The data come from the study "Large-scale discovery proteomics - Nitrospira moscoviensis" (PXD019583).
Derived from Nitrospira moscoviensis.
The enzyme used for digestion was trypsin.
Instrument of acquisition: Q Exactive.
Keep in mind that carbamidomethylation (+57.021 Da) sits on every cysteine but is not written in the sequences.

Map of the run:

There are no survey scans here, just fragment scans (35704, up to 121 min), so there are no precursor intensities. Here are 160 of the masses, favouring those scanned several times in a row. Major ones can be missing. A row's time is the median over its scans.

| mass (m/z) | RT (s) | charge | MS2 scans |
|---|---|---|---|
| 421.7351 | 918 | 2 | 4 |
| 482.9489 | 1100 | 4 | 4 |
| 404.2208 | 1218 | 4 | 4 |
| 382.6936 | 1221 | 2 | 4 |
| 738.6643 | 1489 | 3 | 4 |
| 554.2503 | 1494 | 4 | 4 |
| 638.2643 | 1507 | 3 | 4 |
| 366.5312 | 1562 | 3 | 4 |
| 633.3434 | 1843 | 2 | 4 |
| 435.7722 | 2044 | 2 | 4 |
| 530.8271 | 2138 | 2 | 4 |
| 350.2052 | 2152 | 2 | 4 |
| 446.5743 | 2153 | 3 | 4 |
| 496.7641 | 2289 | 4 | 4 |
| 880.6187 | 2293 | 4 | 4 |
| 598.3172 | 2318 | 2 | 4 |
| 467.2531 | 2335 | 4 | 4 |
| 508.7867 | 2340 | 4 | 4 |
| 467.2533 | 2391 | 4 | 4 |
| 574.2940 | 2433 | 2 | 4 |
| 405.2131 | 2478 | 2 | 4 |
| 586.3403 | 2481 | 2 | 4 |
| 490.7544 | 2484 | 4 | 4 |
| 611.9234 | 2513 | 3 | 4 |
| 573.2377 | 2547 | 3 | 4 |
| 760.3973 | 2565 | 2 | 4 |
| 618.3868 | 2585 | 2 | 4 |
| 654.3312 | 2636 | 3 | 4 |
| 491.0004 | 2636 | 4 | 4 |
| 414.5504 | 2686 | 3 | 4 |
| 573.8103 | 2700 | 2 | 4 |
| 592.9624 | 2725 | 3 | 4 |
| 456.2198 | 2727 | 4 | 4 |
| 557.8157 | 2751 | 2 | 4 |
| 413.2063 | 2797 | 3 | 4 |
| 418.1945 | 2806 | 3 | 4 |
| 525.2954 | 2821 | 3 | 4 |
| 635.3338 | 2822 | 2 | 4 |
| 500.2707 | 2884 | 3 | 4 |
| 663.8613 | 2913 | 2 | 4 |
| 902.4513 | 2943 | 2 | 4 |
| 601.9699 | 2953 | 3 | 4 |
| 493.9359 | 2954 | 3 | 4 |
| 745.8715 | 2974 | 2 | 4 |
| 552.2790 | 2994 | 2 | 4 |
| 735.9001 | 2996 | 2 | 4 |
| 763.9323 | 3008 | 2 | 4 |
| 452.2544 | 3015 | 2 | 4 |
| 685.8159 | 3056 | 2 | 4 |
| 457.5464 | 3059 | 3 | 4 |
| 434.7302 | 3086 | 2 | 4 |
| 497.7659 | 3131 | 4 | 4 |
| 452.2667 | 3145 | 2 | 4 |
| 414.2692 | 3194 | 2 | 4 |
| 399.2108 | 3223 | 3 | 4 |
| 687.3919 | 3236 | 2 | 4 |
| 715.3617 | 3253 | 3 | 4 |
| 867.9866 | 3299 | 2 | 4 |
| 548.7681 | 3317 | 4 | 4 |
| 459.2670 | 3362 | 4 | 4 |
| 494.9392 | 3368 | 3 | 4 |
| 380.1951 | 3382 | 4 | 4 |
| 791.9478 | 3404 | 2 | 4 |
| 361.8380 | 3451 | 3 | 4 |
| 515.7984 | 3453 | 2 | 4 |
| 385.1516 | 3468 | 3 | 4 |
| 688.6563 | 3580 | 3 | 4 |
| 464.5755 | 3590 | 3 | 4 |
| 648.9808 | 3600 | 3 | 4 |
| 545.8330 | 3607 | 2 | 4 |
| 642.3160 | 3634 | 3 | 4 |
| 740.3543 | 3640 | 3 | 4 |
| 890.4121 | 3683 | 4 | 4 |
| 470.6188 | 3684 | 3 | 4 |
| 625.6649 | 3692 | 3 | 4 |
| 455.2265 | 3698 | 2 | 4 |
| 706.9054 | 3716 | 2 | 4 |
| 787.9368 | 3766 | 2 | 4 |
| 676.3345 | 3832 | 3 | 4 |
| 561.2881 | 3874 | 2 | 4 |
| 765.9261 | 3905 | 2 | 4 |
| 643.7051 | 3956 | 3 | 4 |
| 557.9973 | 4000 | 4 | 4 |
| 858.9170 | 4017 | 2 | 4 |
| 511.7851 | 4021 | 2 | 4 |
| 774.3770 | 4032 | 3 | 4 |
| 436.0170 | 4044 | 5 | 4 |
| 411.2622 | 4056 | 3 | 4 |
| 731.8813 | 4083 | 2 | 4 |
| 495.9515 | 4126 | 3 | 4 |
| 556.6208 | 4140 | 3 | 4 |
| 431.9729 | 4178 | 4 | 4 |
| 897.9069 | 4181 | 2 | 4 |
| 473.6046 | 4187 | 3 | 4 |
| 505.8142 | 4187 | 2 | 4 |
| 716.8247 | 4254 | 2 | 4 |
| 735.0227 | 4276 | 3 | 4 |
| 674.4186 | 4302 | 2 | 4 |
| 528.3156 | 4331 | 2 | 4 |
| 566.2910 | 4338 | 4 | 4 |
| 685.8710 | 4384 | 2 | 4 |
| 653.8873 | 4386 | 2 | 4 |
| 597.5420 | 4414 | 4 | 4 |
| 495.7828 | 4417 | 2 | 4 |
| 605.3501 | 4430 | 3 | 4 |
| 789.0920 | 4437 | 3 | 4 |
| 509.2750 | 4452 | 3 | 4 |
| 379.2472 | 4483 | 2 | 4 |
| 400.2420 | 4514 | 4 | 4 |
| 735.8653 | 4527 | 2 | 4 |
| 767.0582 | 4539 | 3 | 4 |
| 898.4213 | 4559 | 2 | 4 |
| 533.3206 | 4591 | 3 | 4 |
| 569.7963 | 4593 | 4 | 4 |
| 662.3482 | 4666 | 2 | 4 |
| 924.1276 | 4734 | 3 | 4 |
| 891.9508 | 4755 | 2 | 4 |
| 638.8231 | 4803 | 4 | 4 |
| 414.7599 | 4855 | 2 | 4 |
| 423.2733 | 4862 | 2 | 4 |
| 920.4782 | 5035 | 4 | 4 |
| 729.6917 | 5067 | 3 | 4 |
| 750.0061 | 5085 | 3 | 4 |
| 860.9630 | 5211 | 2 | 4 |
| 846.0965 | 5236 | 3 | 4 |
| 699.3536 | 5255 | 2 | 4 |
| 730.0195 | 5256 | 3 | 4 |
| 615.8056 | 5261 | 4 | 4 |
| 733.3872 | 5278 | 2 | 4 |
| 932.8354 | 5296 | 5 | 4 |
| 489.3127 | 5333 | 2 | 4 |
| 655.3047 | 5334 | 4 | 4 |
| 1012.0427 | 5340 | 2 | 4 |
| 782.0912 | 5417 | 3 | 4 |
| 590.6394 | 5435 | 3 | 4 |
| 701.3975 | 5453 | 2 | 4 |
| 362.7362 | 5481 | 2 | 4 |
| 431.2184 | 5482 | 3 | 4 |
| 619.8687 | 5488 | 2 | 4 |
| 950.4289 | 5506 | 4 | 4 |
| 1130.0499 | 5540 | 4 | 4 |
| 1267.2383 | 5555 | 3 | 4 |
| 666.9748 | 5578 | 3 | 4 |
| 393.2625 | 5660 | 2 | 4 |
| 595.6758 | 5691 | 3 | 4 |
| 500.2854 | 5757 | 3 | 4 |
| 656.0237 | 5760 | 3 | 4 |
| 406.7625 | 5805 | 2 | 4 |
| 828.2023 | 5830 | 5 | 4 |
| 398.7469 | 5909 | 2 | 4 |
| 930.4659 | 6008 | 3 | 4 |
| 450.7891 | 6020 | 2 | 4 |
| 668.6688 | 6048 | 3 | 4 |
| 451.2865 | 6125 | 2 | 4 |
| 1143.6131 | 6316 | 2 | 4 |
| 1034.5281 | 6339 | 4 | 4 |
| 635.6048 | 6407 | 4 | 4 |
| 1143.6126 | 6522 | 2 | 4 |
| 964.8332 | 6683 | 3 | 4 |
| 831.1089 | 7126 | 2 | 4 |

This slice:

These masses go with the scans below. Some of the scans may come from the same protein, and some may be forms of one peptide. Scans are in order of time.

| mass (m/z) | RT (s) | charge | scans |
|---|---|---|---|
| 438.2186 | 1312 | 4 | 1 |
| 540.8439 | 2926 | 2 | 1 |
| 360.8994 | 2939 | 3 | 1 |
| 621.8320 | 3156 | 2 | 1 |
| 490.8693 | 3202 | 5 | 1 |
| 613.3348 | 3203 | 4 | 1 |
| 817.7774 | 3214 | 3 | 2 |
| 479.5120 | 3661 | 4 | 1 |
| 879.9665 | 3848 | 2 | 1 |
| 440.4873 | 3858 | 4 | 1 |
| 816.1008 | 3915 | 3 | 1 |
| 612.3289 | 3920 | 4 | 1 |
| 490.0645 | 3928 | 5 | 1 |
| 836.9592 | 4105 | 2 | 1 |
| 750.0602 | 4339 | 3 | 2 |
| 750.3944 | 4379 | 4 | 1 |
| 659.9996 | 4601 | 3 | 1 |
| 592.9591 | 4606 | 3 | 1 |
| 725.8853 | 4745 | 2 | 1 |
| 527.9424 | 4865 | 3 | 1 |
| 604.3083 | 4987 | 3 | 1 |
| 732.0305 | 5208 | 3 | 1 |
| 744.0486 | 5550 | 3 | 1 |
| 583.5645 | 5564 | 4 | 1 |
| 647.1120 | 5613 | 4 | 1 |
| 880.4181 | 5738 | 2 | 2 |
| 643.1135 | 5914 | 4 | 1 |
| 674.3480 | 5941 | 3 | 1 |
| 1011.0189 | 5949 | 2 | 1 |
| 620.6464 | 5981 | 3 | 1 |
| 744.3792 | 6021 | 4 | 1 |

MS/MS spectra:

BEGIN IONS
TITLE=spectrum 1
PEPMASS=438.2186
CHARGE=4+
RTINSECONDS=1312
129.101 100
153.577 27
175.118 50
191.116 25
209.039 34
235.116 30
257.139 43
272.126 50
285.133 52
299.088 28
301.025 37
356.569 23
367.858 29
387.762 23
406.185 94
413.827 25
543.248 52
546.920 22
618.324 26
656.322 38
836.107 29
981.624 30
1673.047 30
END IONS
What each peak is: 175.118 [y1 +R] | 406.185 [y3 +AC] | 543.248 [y4 +H] | 272.126 [y4(2+)] | 656.322 [y5 +I] | 257.139 [y6(3+) +I] | 285.133 [b2 +HF]
Peptide matches:
#1 HFGGKDHTTIIHACR - 90%

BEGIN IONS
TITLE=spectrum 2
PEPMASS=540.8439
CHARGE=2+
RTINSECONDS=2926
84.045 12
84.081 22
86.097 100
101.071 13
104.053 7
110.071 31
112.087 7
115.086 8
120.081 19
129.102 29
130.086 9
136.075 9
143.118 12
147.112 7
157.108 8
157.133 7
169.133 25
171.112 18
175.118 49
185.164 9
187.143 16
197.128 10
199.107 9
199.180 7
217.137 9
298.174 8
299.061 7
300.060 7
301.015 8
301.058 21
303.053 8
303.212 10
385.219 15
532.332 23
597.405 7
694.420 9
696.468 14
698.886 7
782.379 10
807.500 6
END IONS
What each peak is: 175.118 [y1 +R] | 597.405 [y5] | 696.468 [y6 +V] | 385.219 [b3 +RLD] | 694.420 [b6 +VPL] | 807.500 [b7 +I] | 157.108 [y1-H2O] | 532.332 [parent-NH3(2+)] | 86.097 [L/I immonium] | 112.087 [R-NH3 immonium]
Peptide matches:
#1 RLDVPLIVR - 99%

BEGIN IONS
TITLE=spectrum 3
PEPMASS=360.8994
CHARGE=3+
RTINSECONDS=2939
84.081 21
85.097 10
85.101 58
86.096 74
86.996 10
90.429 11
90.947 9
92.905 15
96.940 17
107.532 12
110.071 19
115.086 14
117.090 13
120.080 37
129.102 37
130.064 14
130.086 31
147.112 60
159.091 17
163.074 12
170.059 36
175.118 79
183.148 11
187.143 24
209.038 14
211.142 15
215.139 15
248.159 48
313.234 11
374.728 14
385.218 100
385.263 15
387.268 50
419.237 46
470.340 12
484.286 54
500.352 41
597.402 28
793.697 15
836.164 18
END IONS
The same neutral mass as scan 2, at another charge and at about the same time. Shared peaks include that scan's b3, y1 and y5.
What each peak is: 175.118 [y1 +R] | 387.268 [y3 +IV] | 500.352 [y4 +L] | 597.402 [y5 +P] | 385.218 [b3 +RLD] | 484.286 [b4 +V] | 86.096 [L/I immonium]
Peptide matches:
#1 RLDVPLIVR - 99%

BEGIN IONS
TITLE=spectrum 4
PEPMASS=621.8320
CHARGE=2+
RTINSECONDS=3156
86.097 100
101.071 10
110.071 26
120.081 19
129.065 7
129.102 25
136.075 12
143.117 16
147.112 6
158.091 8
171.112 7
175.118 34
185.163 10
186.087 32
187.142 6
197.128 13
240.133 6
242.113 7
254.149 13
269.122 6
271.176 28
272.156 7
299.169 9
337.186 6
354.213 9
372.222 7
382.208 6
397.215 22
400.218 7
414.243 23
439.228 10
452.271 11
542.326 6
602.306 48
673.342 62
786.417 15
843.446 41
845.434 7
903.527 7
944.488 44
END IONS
What each peak is: 175.118 [y1 +R] | 414.243 [y4 +PAA] | 602.306 [y6 +GM] | 673.342 [y7 +A] | 843.446 [y9 +GL] | 944.488 [y10 +T] | 129.065 [b2 +GA] | 186.087 [b3 +G] | 299.169 [b4 +L] | 400.218 [b5 +T] | 397.215 [y4-NH3] | 382.208 [b5-H2O] | 439.228 [b6-H2O] | 101.071 [a2] | 158.091 [a3] | 271.176 [a4] | 372.222 [a5] | 143.117 [int GL-CO] | 171.112 [int GL] | 240.133 [int PAA] | 86.097 [L/I immonium]
Peptide matches:
#1 GAGLTGLAGMPAAR - 99%

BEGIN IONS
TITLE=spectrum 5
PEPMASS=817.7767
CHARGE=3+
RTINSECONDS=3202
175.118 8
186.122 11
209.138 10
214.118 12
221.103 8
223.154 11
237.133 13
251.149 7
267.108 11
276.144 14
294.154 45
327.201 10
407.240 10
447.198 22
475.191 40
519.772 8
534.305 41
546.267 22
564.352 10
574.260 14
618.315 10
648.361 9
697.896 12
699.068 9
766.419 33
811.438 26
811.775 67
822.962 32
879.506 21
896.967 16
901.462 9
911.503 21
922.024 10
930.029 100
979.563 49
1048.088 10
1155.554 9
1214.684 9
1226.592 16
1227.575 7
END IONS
What each peak is: 175.118 [y1 +R] | 911.503 [y9] | 534.305 [y10(2+) +R] | 648.361 [y12(2+) +ID] | 697.896 [y13(2+) +V] | 766.419 [y14(2+) +H] | 822.962 [y15(2+) +I] | 879.506 [y16(2+) +L] | 930.029 [y17(2+) +T] | 979.563 [y18(2+) +V] | 1048.088 [y19(2+) +H] | 699.068 [y19(3+)] | 475.191 [b4-H2O] | 574.260 [b5-H2O] | 901.462 [b8-H2O] | 519.772 [b9-H2O(2+)] | 811.438 [parent-H2O(3+)] | 811.775 [parent-NH3(3+)] | 209.138 [int HV-CO] | 223.154 [int IH-CO] | 237.133 [int HV] | 251.149 [int IH] | 267.108 [int EH]
Peptide matches:
#1 EPEHVTLIHVIDRPAIQAAQGR via the M+1 peak - 99%

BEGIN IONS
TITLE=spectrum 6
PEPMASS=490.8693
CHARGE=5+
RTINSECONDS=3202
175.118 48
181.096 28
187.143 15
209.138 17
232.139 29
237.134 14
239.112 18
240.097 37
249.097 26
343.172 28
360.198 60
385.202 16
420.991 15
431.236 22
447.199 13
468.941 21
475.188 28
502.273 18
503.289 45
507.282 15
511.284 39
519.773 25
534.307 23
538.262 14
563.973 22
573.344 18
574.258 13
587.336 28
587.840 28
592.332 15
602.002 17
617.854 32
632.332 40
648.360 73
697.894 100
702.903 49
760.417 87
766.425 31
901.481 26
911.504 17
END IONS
What each peak is: 175.118 [y1 +R] | 232.139 [y2 +G] | 360.198 [y3 +Q] | 431.236 [y4 +A] | 502.273 [y5 +A] | 911.504 [y9] | 534.307 [y10(2+) +R] | 648.360 [y12(2+) +ID] | 697.894 [y13(2+) +V] | 766.425 [y14(2+) +H] | 511.284 [y14(3+)] | 343.172 [y3-NH3] | 475.188 [b4-H2O] | 574.258 [b5-H2O] | 901.481 [b8-H2O] | 519.773 [b9-H2O(2+)] | 209.138 [int HV-CO] | 237.134 [int HV]
Peptide matches:
#1 EPEHVTLIHVIDRPAIQAAQGR - 90%

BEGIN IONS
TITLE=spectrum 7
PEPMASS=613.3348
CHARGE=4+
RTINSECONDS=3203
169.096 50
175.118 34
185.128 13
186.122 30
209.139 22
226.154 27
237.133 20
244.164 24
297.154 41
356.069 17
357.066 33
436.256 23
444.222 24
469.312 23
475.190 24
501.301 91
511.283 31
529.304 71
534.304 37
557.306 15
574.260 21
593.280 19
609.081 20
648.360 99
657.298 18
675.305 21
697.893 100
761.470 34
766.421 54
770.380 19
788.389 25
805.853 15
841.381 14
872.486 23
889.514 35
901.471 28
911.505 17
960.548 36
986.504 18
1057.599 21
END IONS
The same neutral mass as scan 6, at another charge and at about the same time. Shared peaks include scan 6's y1, y9, y10(2+), y12(2+), y13(2+), y14(2+) and y14(3+).
What each peak is: 175.118 [y1 +R] | 911.505 [y9] | 534.304 [y10(2+) +R] | 648.360 [y12(2+) +ID] | 697.893 [y13(2+) +V] | 766.421 [y14(2+) +H] | 511.283 [y14(3+)] | 475.190 [b4-H2O] | 574.260 [b5-H2O] | 675.305 [b6-H2O] | 788.389 [b7-H2O] | 901.471 [b8-H2O] | 609.081 [parent-NH3(4+)]
Peptide matches:
#1 EPEHVTLIHVIDRPAIQAAQGR - 90%

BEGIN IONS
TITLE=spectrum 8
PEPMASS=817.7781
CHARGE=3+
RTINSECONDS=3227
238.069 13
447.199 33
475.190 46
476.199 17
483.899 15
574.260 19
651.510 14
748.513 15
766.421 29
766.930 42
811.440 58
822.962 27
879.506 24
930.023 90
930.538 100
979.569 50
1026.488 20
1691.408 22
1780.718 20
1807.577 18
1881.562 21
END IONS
What each peak is: 766.421 [y14(2+)] | 822.962 [y15(2+) +I] | 879.506 [y16(2+) +L] | 930.023 [y17(2+) +T] | 979.569 [y18(2+) +V] | 475.190 [b4-H2O] | 574.260 [b5-H2O] | 811.440 [parent-H2O(3+)]
Peptide matches:
#1 EPEHVTLIHVIDRPAIQAAQGR via the M+1 peak - 60%

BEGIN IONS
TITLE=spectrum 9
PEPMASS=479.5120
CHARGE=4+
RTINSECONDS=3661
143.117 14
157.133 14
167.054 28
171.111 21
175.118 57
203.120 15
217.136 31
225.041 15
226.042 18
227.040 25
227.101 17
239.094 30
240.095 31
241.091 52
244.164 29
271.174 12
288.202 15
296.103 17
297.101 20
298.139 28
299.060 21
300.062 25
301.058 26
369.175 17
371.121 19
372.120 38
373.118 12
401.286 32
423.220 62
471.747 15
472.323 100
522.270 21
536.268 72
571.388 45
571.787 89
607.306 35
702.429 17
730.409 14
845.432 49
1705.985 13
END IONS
What each peak is: 175.118 [y1 +R] | 288.202 [y2 +I] | 401.286 [y3 +L] | 472.323 [y4 +A] | 571.388 [y5 +V] | 702.429 [y6 +M] | 730.409 [b6] | 845.432 [b7 +D] | 423.220 [b7(2+)] | 471.747 [b8(2+) +P] | 536.268 [b9(2+) +E] | 571.787 [b10(2+) +A] | 607.306 [b11(2+) +A] | 271.174 [y2-NH3] | 143.117 [int VA-CO] | 171.111 [int VA] | 227.101 [int PE] | 298.139 [int PEA] | 369.175 [int PEAA]
Peptide matches:
#1 RLHVSHDPEAAMVALIR - 99%

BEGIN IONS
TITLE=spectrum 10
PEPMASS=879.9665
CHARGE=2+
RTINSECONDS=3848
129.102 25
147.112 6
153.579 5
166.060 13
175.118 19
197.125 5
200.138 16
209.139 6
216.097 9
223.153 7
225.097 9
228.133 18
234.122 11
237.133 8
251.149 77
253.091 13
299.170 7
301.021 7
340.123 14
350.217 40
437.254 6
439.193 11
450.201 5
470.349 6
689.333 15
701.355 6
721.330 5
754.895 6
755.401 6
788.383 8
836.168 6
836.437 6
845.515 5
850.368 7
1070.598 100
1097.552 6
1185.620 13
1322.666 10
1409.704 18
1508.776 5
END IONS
What each peak is: 175.118 [y1 +R] | 1070.598 [y10] | 1185.620 [y11 +D] | 1409.704 [y13 +SH] | 1508.776 [y14 +V] | 754.895 [y14(2+)] | 251.149 [b2 +LH] | 350.217 [b3 +V] | 689.333 [b6 +SHD] | 223.153 [a2] | 209.139 [int HV-CO] | 225.097 [int SH] | 237.133 [int HV] | 253.091 [int HD] | 340.123 [int SHD] | 439.193 [int VSHD] | 755.401 [y14(2+) 13C]
Peptide matches:
#1 LHVSHDPEAAMVALIR - 90%

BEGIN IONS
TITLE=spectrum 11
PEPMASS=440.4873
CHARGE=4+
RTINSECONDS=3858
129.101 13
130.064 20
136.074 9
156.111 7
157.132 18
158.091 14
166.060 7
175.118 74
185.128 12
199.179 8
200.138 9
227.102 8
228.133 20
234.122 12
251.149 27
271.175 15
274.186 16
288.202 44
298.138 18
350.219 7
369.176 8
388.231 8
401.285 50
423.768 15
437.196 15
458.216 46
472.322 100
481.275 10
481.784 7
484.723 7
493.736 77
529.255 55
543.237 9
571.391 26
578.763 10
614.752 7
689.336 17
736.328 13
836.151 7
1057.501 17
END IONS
The same neutral mass as scan 10, in a different charge state and at about the same time. The peaks in common include scan 10's b2, b3, b6 and y1.
What each peak is: 175.118 [y1 +R] | 288.202 [y2 +I] | 401.285 [y3 +L] | 472.322 [y4 +A] | 571.391 [y5 +V] | 251.149 [b2 +LH] | 350.219 [b3 +V] | 689.336 [b6 +SHD] | 458.216 [b8(2+) +PE] | 493.736 [b9(2+) +A] | 1057.501 [b10 +A] | 529.255 [b10(2+)] | 158.091 [y1-NH3] | 271.175 [y2-NH3] | 157.132 [int AL-CO] | 185.128 [int AL] | 227.102 [int PE] | 298.138 [int PEA] | 369.176 [int PEAA]
Peptide matches:
#1 LHVSHDPEAAMVALIR - 99%

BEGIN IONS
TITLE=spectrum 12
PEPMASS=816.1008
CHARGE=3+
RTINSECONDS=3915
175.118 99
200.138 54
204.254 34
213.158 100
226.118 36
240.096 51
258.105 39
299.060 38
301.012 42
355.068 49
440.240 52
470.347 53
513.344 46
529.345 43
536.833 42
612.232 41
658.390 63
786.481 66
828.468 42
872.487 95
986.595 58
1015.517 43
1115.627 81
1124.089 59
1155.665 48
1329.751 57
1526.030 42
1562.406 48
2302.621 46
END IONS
What each peak is: 175.118 [y1 +R] | 529.345 [y4 +QIL] | 658.390 [y5 +E] | 786.481 [y6 +K] | 986.595 [y8 +SL] | 1115.627 [y9 +E] | 1329.751 [y11 +TL] | 1124.089 [y19(2+)] | 200.138 [b2 +AK]
Peptide matches:
#1 AKESDHALHQTLESLKEQILR - 90%

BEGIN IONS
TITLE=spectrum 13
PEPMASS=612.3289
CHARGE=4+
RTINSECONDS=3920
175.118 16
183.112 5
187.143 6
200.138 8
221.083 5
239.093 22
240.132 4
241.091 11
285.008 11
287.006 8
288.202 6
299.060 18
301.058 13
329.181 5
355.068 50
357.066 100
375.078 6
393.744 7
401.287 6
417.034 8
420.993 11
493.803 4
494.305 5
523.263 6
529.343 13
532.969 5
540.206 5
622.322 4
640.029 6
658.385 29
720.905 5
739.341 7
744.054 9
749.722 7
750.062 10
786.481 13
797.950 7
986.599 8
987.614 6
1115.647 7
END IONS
The same neutral mass as scan 12, in a different charge state and at about the same time. Recurring here: scan 12's b2, y1, y4, y5, y6, y8 and y9.
What each peak is: 175.118 [y1 +R] | 288.202 [y2 +L] | 401.287 [y3 +I] | 529.343 [y4 +Q] | 658.385 [y5 +E] | 786.481 [y6 +K] | 393.744 [y6(2+)] | 986.599 [y8 +SL] | 493.803 [y8(2+)] | 1115.647 [y9 +E] | 797.950 [y13(2+)] | 749.722 [y19(3+)] | 200.138 [b2 +AK] | 329.181 [b3 +E] | 739.341 [b7] | 720.905 [y12-NH3(2+)] | 183.112 [b2-NH3] | 750.062 [y19(3+) 13C]
Peptide matches:
#1 AKESDHALHQTLESLKEQILR - 99%

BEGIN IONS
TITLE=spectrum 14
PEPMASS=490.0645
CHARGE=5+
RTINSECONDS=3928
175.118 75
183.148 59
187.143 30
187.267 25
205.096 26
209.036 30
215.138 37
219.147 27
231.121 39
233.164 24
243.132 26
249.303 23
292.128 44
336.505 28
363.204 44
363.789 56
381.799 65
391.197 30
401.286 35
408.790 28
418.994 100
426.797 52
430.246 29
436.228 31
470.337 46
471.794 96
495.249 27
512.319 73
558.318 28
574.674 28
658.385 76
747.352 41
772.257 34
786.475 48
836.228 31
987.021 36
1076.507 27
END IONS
The same neutral mass as scan 13, at another charge and at about the same time. Recurring here: that scan's y1, y3, y5 and y6.
What each peak is: 175.118 [y1 +R] | 401.286 [y3 +IL] | 658.385 [y5 +EQ] | 786.475 [y6 +K] | 558.318 [y9(2+) +ESL] | 495.249 [b9(2+)] | 512.319 [y4-NH3]
Peptide matches:
#1 AKESDHALHQTLESLKEQILR - 90%

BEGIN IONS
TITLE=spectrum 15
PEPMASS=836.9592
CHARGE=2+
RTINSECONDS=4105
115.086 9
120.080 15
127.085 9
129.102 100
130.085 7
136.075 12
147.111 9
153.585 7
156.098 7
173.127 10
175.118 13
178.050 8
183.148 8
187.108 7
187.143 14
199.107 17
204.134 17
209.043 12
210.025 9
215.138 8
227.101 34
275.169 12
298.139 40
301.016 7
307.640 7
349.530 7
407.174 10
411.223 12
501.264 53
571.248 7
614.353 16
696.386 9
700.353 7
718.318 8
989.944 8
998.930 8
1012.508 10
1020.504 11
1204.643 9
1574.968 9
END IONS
What each peak is: 147.111 [y1 +K] | 204.134 [y2 +G] | 275.169 [y3 +A] | 501.264 [y5 +PE] | 614.353 [y6 +L] | 1020.504 [y9 +CFV] | 1204.643 [y11 +AL] | 129.102 [y1-H2O] | 130.085 [y1-NH3] | 187.108 [y2-NH3] | 696.386 [y7-NH3] | 298.139 [int PEA] | 407.174 [int CFV] | 411.223 [int PEAL] | 571.248 [int PEALC] | 718.318 [int PEALCF] | 120.080 [F immonium]
Peptide matches:
#1 LKPEALCFVLPEAGK via the M+1 peak - 99%

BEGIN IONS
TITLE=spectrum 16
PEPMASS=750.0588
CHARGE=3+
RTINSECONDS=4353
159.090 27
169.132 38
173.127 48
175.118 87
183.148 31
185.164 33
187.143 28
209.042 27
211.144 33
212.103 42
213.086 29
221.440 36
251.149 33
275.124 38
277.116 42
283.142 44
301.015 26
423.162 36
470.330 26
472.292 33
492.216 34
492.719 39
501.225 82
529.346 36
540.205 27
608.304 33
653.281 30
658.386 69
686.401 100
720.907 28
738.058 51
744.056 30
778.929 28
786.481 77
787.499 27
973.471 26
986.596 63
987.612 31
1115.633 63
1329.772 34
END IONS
What each peak is: 175.118 [y1 +R] | 529.346 [y4 +QIL] | 658.386 [y5 +E] | 786.481 [y6 +K] | 986.596 [y8 +SL] | 1115.633 [y9 +E] | 1329.772 [y11 +TL] | 540.205 [b5] | 653.281 [b6 +L] | 720.907 [y12-NH3(2+)] | 501.225 [b9-H2O(2+)] | 744.056 [parent-NH3(3+)]
Peptide matches:
#1 ESDHALHQTLESLKEQILR via the M+1 peak - 98%

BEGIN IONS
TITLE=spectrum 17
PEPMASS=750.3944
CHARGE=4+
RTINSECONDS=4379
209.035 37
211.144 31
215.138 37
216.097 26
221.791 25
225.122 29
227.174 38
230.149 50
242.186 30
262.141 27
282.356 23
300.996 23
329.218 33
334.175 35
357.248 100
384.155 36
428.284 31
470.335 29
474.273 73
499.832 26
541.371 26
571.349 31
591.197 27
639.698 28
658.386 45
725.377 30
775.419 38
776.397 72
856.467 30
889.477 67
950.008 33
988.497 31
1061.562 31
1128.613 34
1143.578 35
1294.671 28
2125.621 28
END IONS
What each peak is: 357.248 [y3 +PLK] | 428.284 [y4 +A] | 541.371 [y5 +L] | 856.467 [y14(2+)] | 230.149 [b2 +TK] | 329.218 [b3 +V] | 571.349 [b5 +EL] | 658.386 [b6 +S] | 242.186 [y2-H2O] | 1061.562 [y18-H2O(2+)]
Peptide matches:
#1 TKVELSQAELDAYYEKHAHELLAPLK via the M+2 peak - 85%
#2 TKVELSQ[Deamidated]AELDAYYEKHAHELLAPLK via the M+1 peak - 5%
The 1 Da shift has two readings: isotope or deamidation.

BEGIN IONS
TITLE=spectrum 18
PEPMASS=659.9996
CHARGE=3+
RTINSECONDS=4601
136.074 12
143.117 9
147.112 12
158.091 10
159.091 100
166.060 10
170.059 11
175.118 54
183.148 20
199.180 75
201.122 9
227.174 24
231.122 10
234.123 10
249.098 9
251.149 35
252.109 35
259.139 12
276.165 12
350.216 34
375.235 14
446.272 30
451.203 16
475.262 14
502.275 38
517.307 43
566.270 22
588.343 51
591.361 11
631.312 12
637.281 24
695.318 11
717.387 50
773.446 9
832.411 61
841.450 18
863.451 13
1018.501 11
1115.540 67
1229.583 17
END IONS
What each peak is: 175.118 [y1 +R] | 276.165 [y2 +T] | 375.235 [y3 +V] | 446.272 [y4 +A] | 517.307 [y5 +A] | 588.343 [y6 +A] | 717.387 [y7 +E] | 832.411 [y8 +D] | 1018.501 [y9 +W] | 1115.540 [y10 +P] | 1229.583 [y11 +N] | 227.174 [b2 +LL] | 863.451 [b7] | 631.312 [b10(2+) +PWD] | 158.091 [y1-NH3] | 259.139 [y2-NH3] | 199.180 [a2] | 201.122 [int VT] | 252.109 [int HN] | 451.203 [int AQHN] | 159.091 [W immonium]
Peptide matches:
#1 LLWAQHNPWDEAAAVTR - 99%

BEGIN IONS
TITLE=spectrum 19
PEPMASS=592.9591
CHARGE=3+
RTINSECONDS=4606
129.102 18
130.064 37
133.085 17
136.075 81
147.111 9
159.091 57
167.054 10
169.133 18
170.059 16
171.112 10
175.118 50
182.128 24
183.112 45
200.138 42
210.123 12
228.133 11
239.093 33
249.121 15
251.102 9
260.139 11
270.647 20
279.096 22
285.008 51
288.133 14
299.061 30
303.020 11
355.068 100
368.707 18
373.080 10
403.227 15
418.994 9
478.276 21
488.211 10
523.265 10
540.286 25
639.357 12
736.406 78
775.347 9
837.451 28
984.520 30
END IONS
What each peak is: 175.118 [y1 +R] | 403.227 [y3 +LD] | 540.286 [y4 +H] | 270.647 [y4(2+)] | 639.357 [y5 +V] | 736.406 [y6 +P] | 368.707 [y6(2+)] | 837.451 [y7 +T] | 984.520 [y8 +F] | 228.133 [b2 +QV] | 210.123 [b2-H2O] | 488.211 [b4-H2O] | 200.138 [a2] | 249.121 [int FT] | 251.102 [int YD-CO] | 260.139 [int TW-CO] | 279.096 [int YD] | 288.133 [int TW] | 136.075 [Y immonium] | 159.091 [W immonium]
Peptide matches:
#1 QVYDTWFTPVHLDR - 99%

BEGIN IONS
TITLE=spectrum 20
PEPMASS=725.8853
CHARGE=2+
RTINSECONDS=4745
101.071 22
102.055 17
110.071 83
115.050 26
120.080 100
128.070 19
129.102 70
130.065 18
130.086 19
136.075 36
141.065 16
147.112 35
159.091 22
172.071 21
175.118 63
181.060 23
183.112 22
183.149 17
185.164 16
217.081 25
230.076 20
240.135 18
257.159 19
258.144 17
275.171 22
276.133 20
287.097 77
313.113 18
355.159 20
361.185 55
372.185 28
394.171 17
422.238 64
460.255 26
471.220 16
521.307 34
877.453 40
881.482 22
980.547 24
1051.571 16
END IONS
What each peak is: 147.112 [y1 +K] | 275.171 [y2 +Q] | 422.238 [y3 +F] | 521.307 [y4 +V] | 881.482 [y7 +NFV] | 980.547 [y8 +V] | 115.050 [b2 +GG] | 172.071 [b3 +G] | 287.097 [b4 +D] | 471.220 [b6 +LA] | 129.102 [y1-H2O] | 130.086 [y1-NH3] | 257.159 [y2-H2O] | 258.144 [y2-NH3] | 230.076 [int GGD] | 361.185 [int VNF] | 460.255 [int VNFV] | 101.071 [Q immonium] | 120.080 [F immonium]
Peptide matches:
#1 GGGDLAVNFVVFQK - 99%

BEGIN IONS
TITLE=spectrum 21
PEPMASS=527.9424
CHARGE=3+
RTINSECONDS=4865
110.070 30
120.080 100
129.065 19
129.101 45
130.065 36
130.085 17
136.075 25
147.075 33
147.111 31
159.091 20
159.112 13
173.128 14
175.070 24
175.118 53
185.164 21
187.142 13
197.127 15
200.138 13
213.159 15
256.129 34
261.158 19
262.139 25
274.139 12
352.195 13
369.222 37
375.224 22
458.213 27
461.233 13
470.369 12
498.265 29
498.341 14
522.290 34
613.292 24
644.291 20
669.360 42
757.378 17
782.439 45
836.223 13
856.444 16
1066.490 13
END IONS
What each peak is: 175.118 [y1 +R] | 369.222 [y3 +PP] | 498.265 [y4 +E] | 613.292 [y5 +D] | 458.213 [b3 +RWD] | 644.291 [b4 +W] | 757.378 [b5 +L] | 856.444 [b6 +V] | 352.195 [y3-NH3] | 159.091 [W immonium]
Peptide matches:
#1 RWDWLVIDEPPR - 99%
Likely co-fragmented peptide: SSVLFFLDK (2+, m/z 528.29): 147.111 [y1] | 175.070 [b2] | 262.139 [y2] | 274.139 [b3] | 375.224 [y3] | 522.290 [y4] | 669.360 [y5] | 782.439 [y6]

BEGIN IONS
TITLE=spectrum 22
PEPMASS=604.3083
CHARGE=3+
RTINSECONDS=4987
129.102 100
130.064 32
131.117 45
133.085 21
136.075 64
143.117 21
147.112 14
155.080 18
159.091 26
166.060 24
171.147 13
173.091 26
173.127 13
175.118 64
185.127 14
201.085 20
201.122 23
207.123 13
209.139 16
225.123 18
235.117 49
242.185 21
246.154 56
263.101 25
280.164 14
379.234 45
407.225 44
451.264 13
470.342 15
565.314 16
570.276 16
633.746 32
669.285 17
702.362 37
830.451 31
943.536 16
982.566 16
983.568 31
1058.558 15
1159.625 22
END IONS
What each peak is: 175.118 [y1 +R] | 246.154 [y2 +A] | 702.362 [y6] | 830.451 [y7 +K] | 943.536 [y8 +L] | 1058.558 [y9 +D] | 1159.625 [y10 +T] | 225.123 [b2-NH3]
Peptide matches:
#1 LQDFFTDLKVPMEAR via the M+1 peak - 99%

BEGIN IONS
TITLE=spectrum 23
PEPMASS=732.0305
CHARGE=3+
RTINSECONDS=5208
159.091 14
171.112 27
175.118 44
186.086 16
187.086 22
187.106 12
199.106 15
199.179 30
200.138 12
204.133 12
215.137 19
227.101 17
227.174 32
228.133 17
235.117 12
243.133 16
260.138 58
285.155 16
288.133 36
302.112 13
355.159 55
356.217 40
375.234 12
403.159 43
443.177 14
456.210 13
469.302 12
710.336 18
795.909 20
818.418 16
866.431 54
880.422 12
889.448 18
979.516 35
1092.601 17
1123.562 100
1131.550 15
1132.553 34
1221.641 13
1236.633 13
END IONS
What each peak is: 175.118 [y1 +R] | 818.418 [y6] | 889.448 [y7 +A] | 1123.562 [y9 +PH] | 1236.633 [y10 +L] | 795.909 [y13(2+) +PEQ] | 288.133 [b2 +TW] | 403.159 [b3 +D] | 260.138 [a2] | 355.159 [int PEQ] | 159.091 [W immonium]
Peptide matches:
#1 TWDVTPEQLPHALQELCR via the M+1 peak - 90%

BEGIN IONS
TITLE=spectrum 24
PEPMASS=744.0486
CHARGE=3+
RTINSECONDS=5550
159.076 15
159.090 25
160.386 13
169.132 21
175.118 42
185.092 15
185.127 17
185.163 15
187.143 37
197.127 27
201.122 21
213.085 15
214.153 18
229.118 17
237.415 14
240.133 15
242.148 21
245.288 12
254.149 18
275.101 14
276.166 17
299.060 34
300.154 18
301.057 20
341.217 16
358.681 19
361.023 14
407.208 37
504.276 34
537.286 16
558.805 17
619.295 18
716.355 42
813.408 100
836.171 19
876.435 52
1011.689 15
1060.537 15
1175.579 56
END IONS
What each peak is: 175.118 [y1 +R] | 276.166 [y2 +T] | 504.276 [y4 +VE] | 716.355 [y6 +PD] | 358.681 [y6(2+)] | 813.408 [y7 +P] | 407.208 [y7(2+)] | 876.435 [b7] | 1175.579 [b10 +IAD] | 185.092 [int PD-CO] | 185.127 [int IA] | 201.122 [int DL-CO] | 213.085 [int PD] | 214.153 [int LQ-CO] | 229.118 [int DL] | 242.148 [int LQ] | 300.154 [int IAD] | 619.295 [int RFEW] | 159.090 [W immonium]
Peptide matches:
#1 SRFEWGLIADLQPPDVETR via the M+1 peak - 99%

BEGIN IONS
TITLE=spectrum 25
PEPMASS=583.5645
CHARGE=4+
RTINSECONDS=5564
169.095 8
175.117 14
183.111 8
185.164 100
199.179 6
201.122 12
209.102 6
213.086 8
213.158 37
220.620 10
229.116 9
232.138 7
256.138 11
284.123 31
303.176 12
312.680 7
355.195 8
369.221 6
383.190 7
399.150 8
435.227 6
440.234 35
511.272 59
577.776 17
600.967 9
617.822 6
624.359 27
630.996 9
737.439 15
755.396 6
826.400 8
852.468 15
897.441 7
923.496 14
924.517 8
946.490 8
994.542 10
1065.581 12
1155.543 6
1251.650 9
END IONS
What each peak is: 175.117 [y1 +R] | 232.138 [y2 +G] | 303.176 [y3 +A] | 440.234 [y4 +H] | 220.620 [y4(2+)] | 511.272 [y5 +A] | 256.138 [y5(2+)] | 624.359 [y6 +L] | 312.680 [y6(2+)] | 737.439 [y7 +L] | 369.221 [y7(2+)] | 852.468 [y8 +D] | 923.496 [y9 +A] | 994.542 [y10 +A] | 1065.581 [y11 +A] | 1251.650 [y12 +W] | 630.996 [y18(3+)] | 213.158 [b2 +LV] | 617.822 [y12-NH3(2+)] | 185.164 [a2] | 169.095 [int PA] | 201.122 [int LD-CO] | 209.102 [int AH] | 213.086 [int DP] | 229.116 [int LD] | 284.123 [int DPA] | 383.190 [int PADV] | 399.150 [int DPAD]
Peptide matches:
#1 LVLDPADVKEWAAADLLAHAGR - 99%

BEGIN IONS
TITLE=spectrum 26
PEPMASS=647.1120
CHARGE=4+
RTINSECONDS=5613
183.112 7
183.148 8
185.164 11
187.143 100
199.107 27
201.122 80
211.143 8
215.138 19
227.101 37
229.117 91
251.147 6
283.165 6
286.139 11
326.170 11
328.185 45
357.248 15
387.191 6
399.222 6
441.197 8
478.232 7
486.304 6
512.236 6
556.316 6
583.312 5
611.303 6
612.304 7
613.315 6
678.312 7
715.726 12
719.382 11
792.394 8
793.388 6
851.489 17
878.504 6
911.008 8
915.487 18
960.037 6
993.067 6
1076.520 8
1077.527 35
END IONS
What each peak is: 357.248 [y3 +PIK] | 915.487 [y9] | 960.037 [y18(2+)] | 715.726 [y20(3+) +PE] | 229.117 [b2 +DL] | 328.185 [b3 +V] | 851.489 [y9-CH4SO] | 201.122 [a2] | 286.139 [int VDA] | 326.170 [int PEV] | 399.222 [int DAVI] | 441.197 [int PEVD] | 512.236 [int PEVDA] | 611.303 [int PEVDAV]
Peptide matches:
#1 DLVIPEVDAVIHQLKPGM[Oxidation]VSAPIK - 90%

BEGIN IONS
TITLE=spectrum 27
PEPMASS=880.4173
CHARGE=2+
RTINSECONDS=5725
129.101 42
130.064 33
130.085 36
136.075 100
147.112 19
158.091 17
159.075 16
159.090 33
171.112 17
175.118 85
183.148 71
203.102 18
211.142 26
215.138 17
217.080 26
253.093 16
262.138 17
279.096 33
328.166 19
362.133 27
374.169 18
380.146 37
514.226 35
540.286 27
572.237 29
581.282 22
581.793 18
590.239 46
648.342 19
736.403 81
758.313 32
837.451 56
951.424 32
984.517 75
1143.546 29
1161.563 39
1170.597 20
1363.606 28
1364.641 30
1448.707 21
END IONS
Relative to scan 19, the neutral mass is about 17.04 Da lighter. The peaks in common include that scan's y1, y4, y6, y7 and y8.
What each peak is: 175.118 [y1 +R] | 540.286 [y4 +HLD] | 736.403 [y6 +PV] | 837.451 [y7 +T] | 984.517 [y8 +F] | 1170.597 [y9 +W] | 374.169 [b3 +[Gln->pyro-Glu]-QVY] | 590.239 [b5 +DT] | 158.091 [y1-NH3] | 572.237 [b5-H2O] | 758.313 [b6-H2O] | 217.080 [int DT] | 279.096 [int YD] | 362.133 [int YDT-H2O] | 380.146 [int YDT] | 136.075 [Y immonium] | 159.090 [W immonium]
Peptide matches:
#1 [Gln->pyro-Glu]-QVYDTWFTPVHLDR - 90%

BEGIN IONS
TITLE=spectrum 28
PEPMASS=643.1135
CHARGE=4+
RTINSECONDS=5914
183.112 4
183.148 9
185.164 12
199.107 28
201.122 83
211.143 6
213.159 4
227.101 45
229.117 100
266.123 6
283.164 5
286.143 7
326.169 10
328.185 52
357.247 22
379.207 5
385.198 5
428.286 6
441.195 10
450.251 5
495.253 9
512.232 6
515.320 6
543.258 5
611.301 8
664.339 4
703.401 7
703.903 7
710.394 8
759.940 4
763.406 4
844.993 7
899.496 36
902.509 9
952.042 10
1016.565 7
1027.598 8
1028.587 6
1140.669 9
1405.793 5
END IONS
Compared with scan 26, this peptide measures about 15.99 Da lighter. Shared peaks include scan 26's b2, b3 and y3. Shifted by that mass, divided by the ion's charge: scan 26's y9 to 899.496, y18(2+) to 952.042, y20(3+) to 710.394.
What each peak is: 357.247 [y3 +PIK] | 428.286 [y4 +A] | 515.320 [y5 +S] | 899.496 [y9] | 450.251 [y9(2+)] | 1027.598 [y10 +K] | 1140.669 [y11 +L] | 1405.793 [y13 +HQ] | 703.401 [y13(2+)] | 759.940 [y14(2+) +I] | 844.993 [y16(2+) +AV] | 902.509 [y17(2+) +D] | 952.042 [y18(2+) +V] | 1016.565 [y19(2+) +E] | 710.394 [y20(3+) +P] | 229.117 [b2 +DL] | 328.185 [b3 +V] | 763.406 [b14-NH3(2+)] | 201.122 [a2] | 183.148 [int IP-CO] | 185.164 [int LV-CO] | 199.107 [int PE-CO] | 211.143 [int IP] | 213.159 [int LV] | 227.101 [int PE] | 266.123 [int HQ] | 326.169 [int PEV] | 379.207 [int IHQ] | 441.195 [int PEVD] | 512.232 [int PEVDA] | 543.258 [int PGMVSA] | 611.301 [int PEVDAV] | 703.903 [y13(2+) 13C]
Peptide matches:
#1 DLVIPEVDAVIHQLKPGMVSAPIK - 99%

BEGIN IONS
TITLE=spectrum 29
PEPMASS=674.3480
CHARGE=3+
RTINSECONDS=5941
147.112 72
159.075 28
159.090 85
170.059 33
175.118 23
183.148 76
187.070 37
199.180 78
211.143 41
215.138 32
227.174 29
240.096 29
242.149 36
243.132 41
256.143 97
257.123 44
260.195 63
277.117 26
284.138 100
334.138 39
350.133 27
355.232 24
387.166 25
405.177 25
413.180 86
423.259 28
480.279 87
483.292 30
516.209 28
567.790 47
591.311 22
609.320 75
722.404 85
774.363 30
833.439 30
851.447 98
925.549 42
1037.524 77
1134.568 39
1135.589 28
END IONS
What each peak is: 147.112 [y1 +K] | 260.195 [y2 +L] | 423.259 [y3 +Y] | 480.279 [y4 +G] | 609.320 [y5 +E] | 722.404 [y6 +I] | 851.447 [y7 +E] | 1037.524 [y8 +W] | 1134.568 [y9 +P] | 567.790 [y9(2+)] | 227.174 [b2 +LI] | 355.232 [b3 +Q] | 483.292 [b4 +Q] | 591.311 [y5-H2O] | 833.439 [y7-H2O] | 199.180 [a2] | 159.075 [int EG-CO] | 187.070 [int EG] | 215.138 [int EI-CO] | 242.149 [int IQ] | 243.132 [int EI] | 256.143 [int PW-CO] | 257.123 [int QQ] | 277.117 [int FE] | 284.138 [int PW] | 334.138 [int FEG] | 350.133 [int EGY] | 387.166 [int QFE-H2O] | 405.177 [int QFE] | 413.180 [int PWE] | 159.090 [W immonium]
Peptide matches:
#1 LIQQFEGAPWEIEGYLK - 99%

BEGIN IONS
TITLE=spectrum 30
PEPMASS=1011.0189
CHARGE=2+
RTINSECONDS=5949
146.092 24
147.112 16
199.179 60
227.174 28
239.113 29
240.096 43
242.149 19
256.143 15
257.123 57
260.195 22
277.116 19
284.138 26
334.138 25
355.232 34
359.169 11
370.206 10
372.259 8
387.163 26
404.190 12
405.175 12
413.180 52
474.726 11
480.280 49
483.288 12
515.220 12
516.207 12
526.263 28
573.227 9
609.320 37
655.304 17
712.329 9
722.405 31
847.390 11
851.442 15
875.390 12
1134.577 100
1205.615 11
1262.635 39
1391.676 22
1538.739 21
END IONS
Same neutral mass as scan 29, in a different charge state and at about the same time. Recurring here: scan 29's b4, y1, y2, y4, y5, y6, y7 and y9.
What each peak is: 147.112 [y1 +K] | 260.195 [y2 +L] | 480.280 [y4 +GY] | 609.320 [y5 +E] | 722.405 [y6 +I] | 851.442 [y7 +E] | 1134.577 [y9 +PW] | 1205.615 [y10 +A] | 1262.635 [y11 +G] | 1391.676 [y12 +E] | 1538.739 [y13 +F] | 227.174 [b2 +LI] | 355.232 [b3 +Q] | 483.288 [b4 +Q] | 199.179 [a2] | 242.149 [int IQ] | 256.143 [int PW-CO] | 257.123 [int QQ] | 277.116 [int FE] | 284.138 [int PW] | 334.138 [int FEG] | 370.206 [int IQQ] | 387.163 [int QFE-H2O] | 404.190 [int QQF] | 405.175 [int QFE] | 413.180 [int PWE] | 526.263 [int PWEI] | 655.304 [int PWEIE] | 712.329 [int PWEIEG]
Peptide matches:
#1 LIQQFEGAPWEIEGYLK - 99%

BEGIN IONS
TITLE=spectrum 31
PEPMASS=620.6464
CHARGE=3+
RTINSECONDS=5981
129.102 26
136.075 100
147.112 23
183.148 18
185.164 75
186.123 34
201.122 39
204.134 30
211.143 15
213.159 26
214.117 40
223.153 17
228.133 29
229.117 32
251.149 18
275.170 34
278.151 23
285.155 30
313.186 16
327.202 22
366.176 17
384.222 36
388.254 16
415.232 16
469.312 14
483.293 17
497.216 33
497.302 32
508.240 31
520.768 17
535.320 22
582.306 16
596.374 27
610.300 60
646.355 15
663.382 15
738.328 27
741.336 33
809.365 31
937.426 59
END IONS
What each peak is: 147.112 [y1 +K] | 204.134 [y2 +G] | 275.170 [y3 +A] | 388.254 [y4 +L] | 535.320 [y5 +F] | 663.382 [y6 +Q] | 251.149 [b2 +HI] | 366.176 [b3 +D] | 497.216 [b4 +M] | 610.300 [b5 +L] | 741.336 [b6 +M] | 129.102 [y1-H2O] | 186.123 [y2-H2O] | 646.355 [y6-NH3] | 223.153 [a2] | 582.306 [a5]
Peptide matches:
#1 HIDMLMIDDIQFLAGK - 99%
Likely co-fragmented peptide: IVGGVAVINVGAATETEMK (3+, m/z 620.33): 213.159 [b2] | 278.151 [y2] | 327.202 [b4] | 497.302 [b6] | 508.240 [y4] | 596.374 [b7] | 738.328 [y6] | 809.365 [y7] | 937.426 [y9]

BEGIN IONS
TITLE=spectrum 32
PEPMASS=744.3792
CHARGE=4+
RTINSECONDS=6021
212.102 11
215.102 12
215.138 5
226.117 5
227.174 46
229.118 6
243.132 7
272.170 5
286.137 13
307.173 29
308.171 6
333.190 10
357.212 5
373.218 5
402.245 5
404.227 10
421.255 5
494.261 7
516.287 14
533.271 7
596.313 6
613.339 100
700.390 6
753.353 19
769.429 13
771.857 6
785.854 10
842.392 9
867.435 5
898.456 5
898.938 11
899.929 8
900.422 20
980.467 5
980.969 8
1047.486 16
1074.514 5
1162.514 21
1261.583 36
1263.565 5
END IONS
What each peak is: no ion series assigned
Peptide matches: none found

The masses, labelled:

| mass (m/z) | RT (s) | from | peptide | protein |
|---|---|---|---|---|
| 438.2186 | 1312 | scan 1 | HFGGKDHTTIIHACR | dnaA |
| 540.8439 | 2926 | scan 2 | RLDVPLIVR | tilS |
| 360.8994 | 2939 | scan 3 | RLDVPLIVR | tilS |
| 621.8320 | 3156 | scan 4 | GAGLTGLAGMPAAR | tilS |
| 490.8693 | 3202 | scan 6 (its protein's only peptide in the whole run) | EPEHVTLIHVIDRPAIQAAQGR | Putative Universal stress protein (A0A0K2GH07) (rests on one peptide) |
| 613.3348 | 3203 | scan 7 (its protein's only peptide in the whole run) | EPEHVTLIHVIDRPAIQAAQGR | Putative Universal stress protein (A0A0K2GH07) (rests on one peptide) |
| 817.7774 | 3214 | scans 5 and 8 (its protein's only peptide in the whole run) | EPEHVTLIHVIDRPAIQAAQGR via the M+1 peak | Putative Universal stress protein (A0A0K2GH07) (rests on one peptide) |
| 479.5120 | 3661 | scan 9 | RLHVSHDPEAAMVALIR | Csm6 6H domain-containing protein (A0A0K2GJ71) |
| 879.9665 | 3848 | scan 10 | LHVSHDPEAAMVALIR | Csm6 6H domain-containing protein (A0A0K2GJ71) |
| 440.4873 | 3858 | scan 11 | LHVSHDPEAAMVALIR | Csm6 6H domain-containing protein (A0A0K2GJ71) |
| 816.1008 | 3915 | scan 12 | AKESDHALHQTLESLKEQILR | dnaA |
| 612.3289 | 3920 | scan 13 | AKESDHALHQTLESLKEQILR | dnaA |
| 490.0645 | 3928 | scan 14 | AKESDHALHQTLESLKEQILR | dnaA |
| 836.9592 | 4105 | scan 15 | LKPEALCFVLPEAGK via the M+1 peak | Csm6 6H domain-containing protein (A0A0K2GJ71) |
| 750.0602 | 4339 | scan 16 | ESDHALHQTLESLKEQILR via the M+1 peak | dnaA |
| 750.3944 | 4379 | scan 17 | TKVELSQAELDAYYEKHAHELLAPLK via the M+2 peak | peptidylprolyl isomerase (A0A0K2GJH1) |
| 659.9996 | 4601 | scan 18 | LLWAQHNPWDEAAAVTR | Csm6 6H domain-containing protein (A0A0K2GJ71) |
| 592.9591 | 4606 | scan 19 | QVYDTWFTPVHLDR | dnaA |
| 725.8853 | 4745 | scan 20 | GGGDLAVNFVVFQK | dnaA |
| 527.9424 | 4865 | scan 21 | RWDWLVIDEPPR | Csm6 6H domain-containing protein (A0A0K2GJ71) |
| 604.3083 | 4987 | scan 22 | LQDFFTDLKVPMEAR via the M+1 peak | tilS |
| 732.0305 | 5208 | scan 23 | TWDVTPEQLPHALQELCR via the M+1 peak | Csm6 6H domain-containing protein (A0A0K2GJ71) |
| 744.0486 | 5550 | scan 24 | SRFEWGLIADLQPPDVETR via the M+1 peak | dnaA |
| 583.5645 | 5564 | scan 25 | LVLDPADVKEWAAADLLAHAGR | Csm6 6H domain-containing protein (A0A0K2GJ71) |
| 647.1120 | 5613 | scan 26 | DLVIPEVDAVIHQLKPGM[Oxidation]VSAPIK | peptidylprolyl isomerase (A0A0K2GJH1) |
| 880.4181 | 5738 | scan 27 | [Gln->pyro-Glu]-QVYDTWFTPVHLDR | dnaA |
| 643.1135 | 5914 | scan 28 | DLVIPEVDAVIHQLKPGMVSAPIK | peptidylprolyl isomerase (A0A0K2GJH1) |
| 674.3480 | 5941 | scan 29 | LIQQFEGAPWEIEGYLK | nuoF |
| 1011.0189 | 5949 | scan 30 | LIQQFEGAPWEIEGYLK | nuoF |
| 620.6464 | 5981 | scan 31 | HIDMLMIDDIQFLAGK | dnaA |
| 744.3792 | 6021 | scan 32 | unlabelled | - |

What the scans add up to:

- Scans 1, 12, 13, 14, 16, 19, 20, 24, 27 and 31: 7 peptides of Chromosomal replication initiator protein DnaA (dnaA, A0A0K2G696). These scans cover residues 21-34, 70-83, 207-222, 263-281, 407-421 and 426-446 of its 447 residues.
- Scans 2, 3, 4 and 22: 3 peptides of tRNA(Ile)-lysidine synthase (tilS, A0A0K2GB77). These scans cover residues 95-103, 160-173 and 425-439 of its 487 residues.
- Scans 9, 10, 11, 15, 18, 21, 23 and 25: 7 peptides of Csm6 6H domain-containing protein (NITMOv2_4618, A0A0K2GJ71). These scans cover residues 28-42, 59-70, 144-160, 255-293 and 311-328 of its 418 residues.
- Scans 17, 26 and 28: 2 peptides of peptidylprolyl isomerase (NITMOv2_4628, A0A0K2GJH1). These scans cover residues 121-146 and 199-222 of its 292 residues.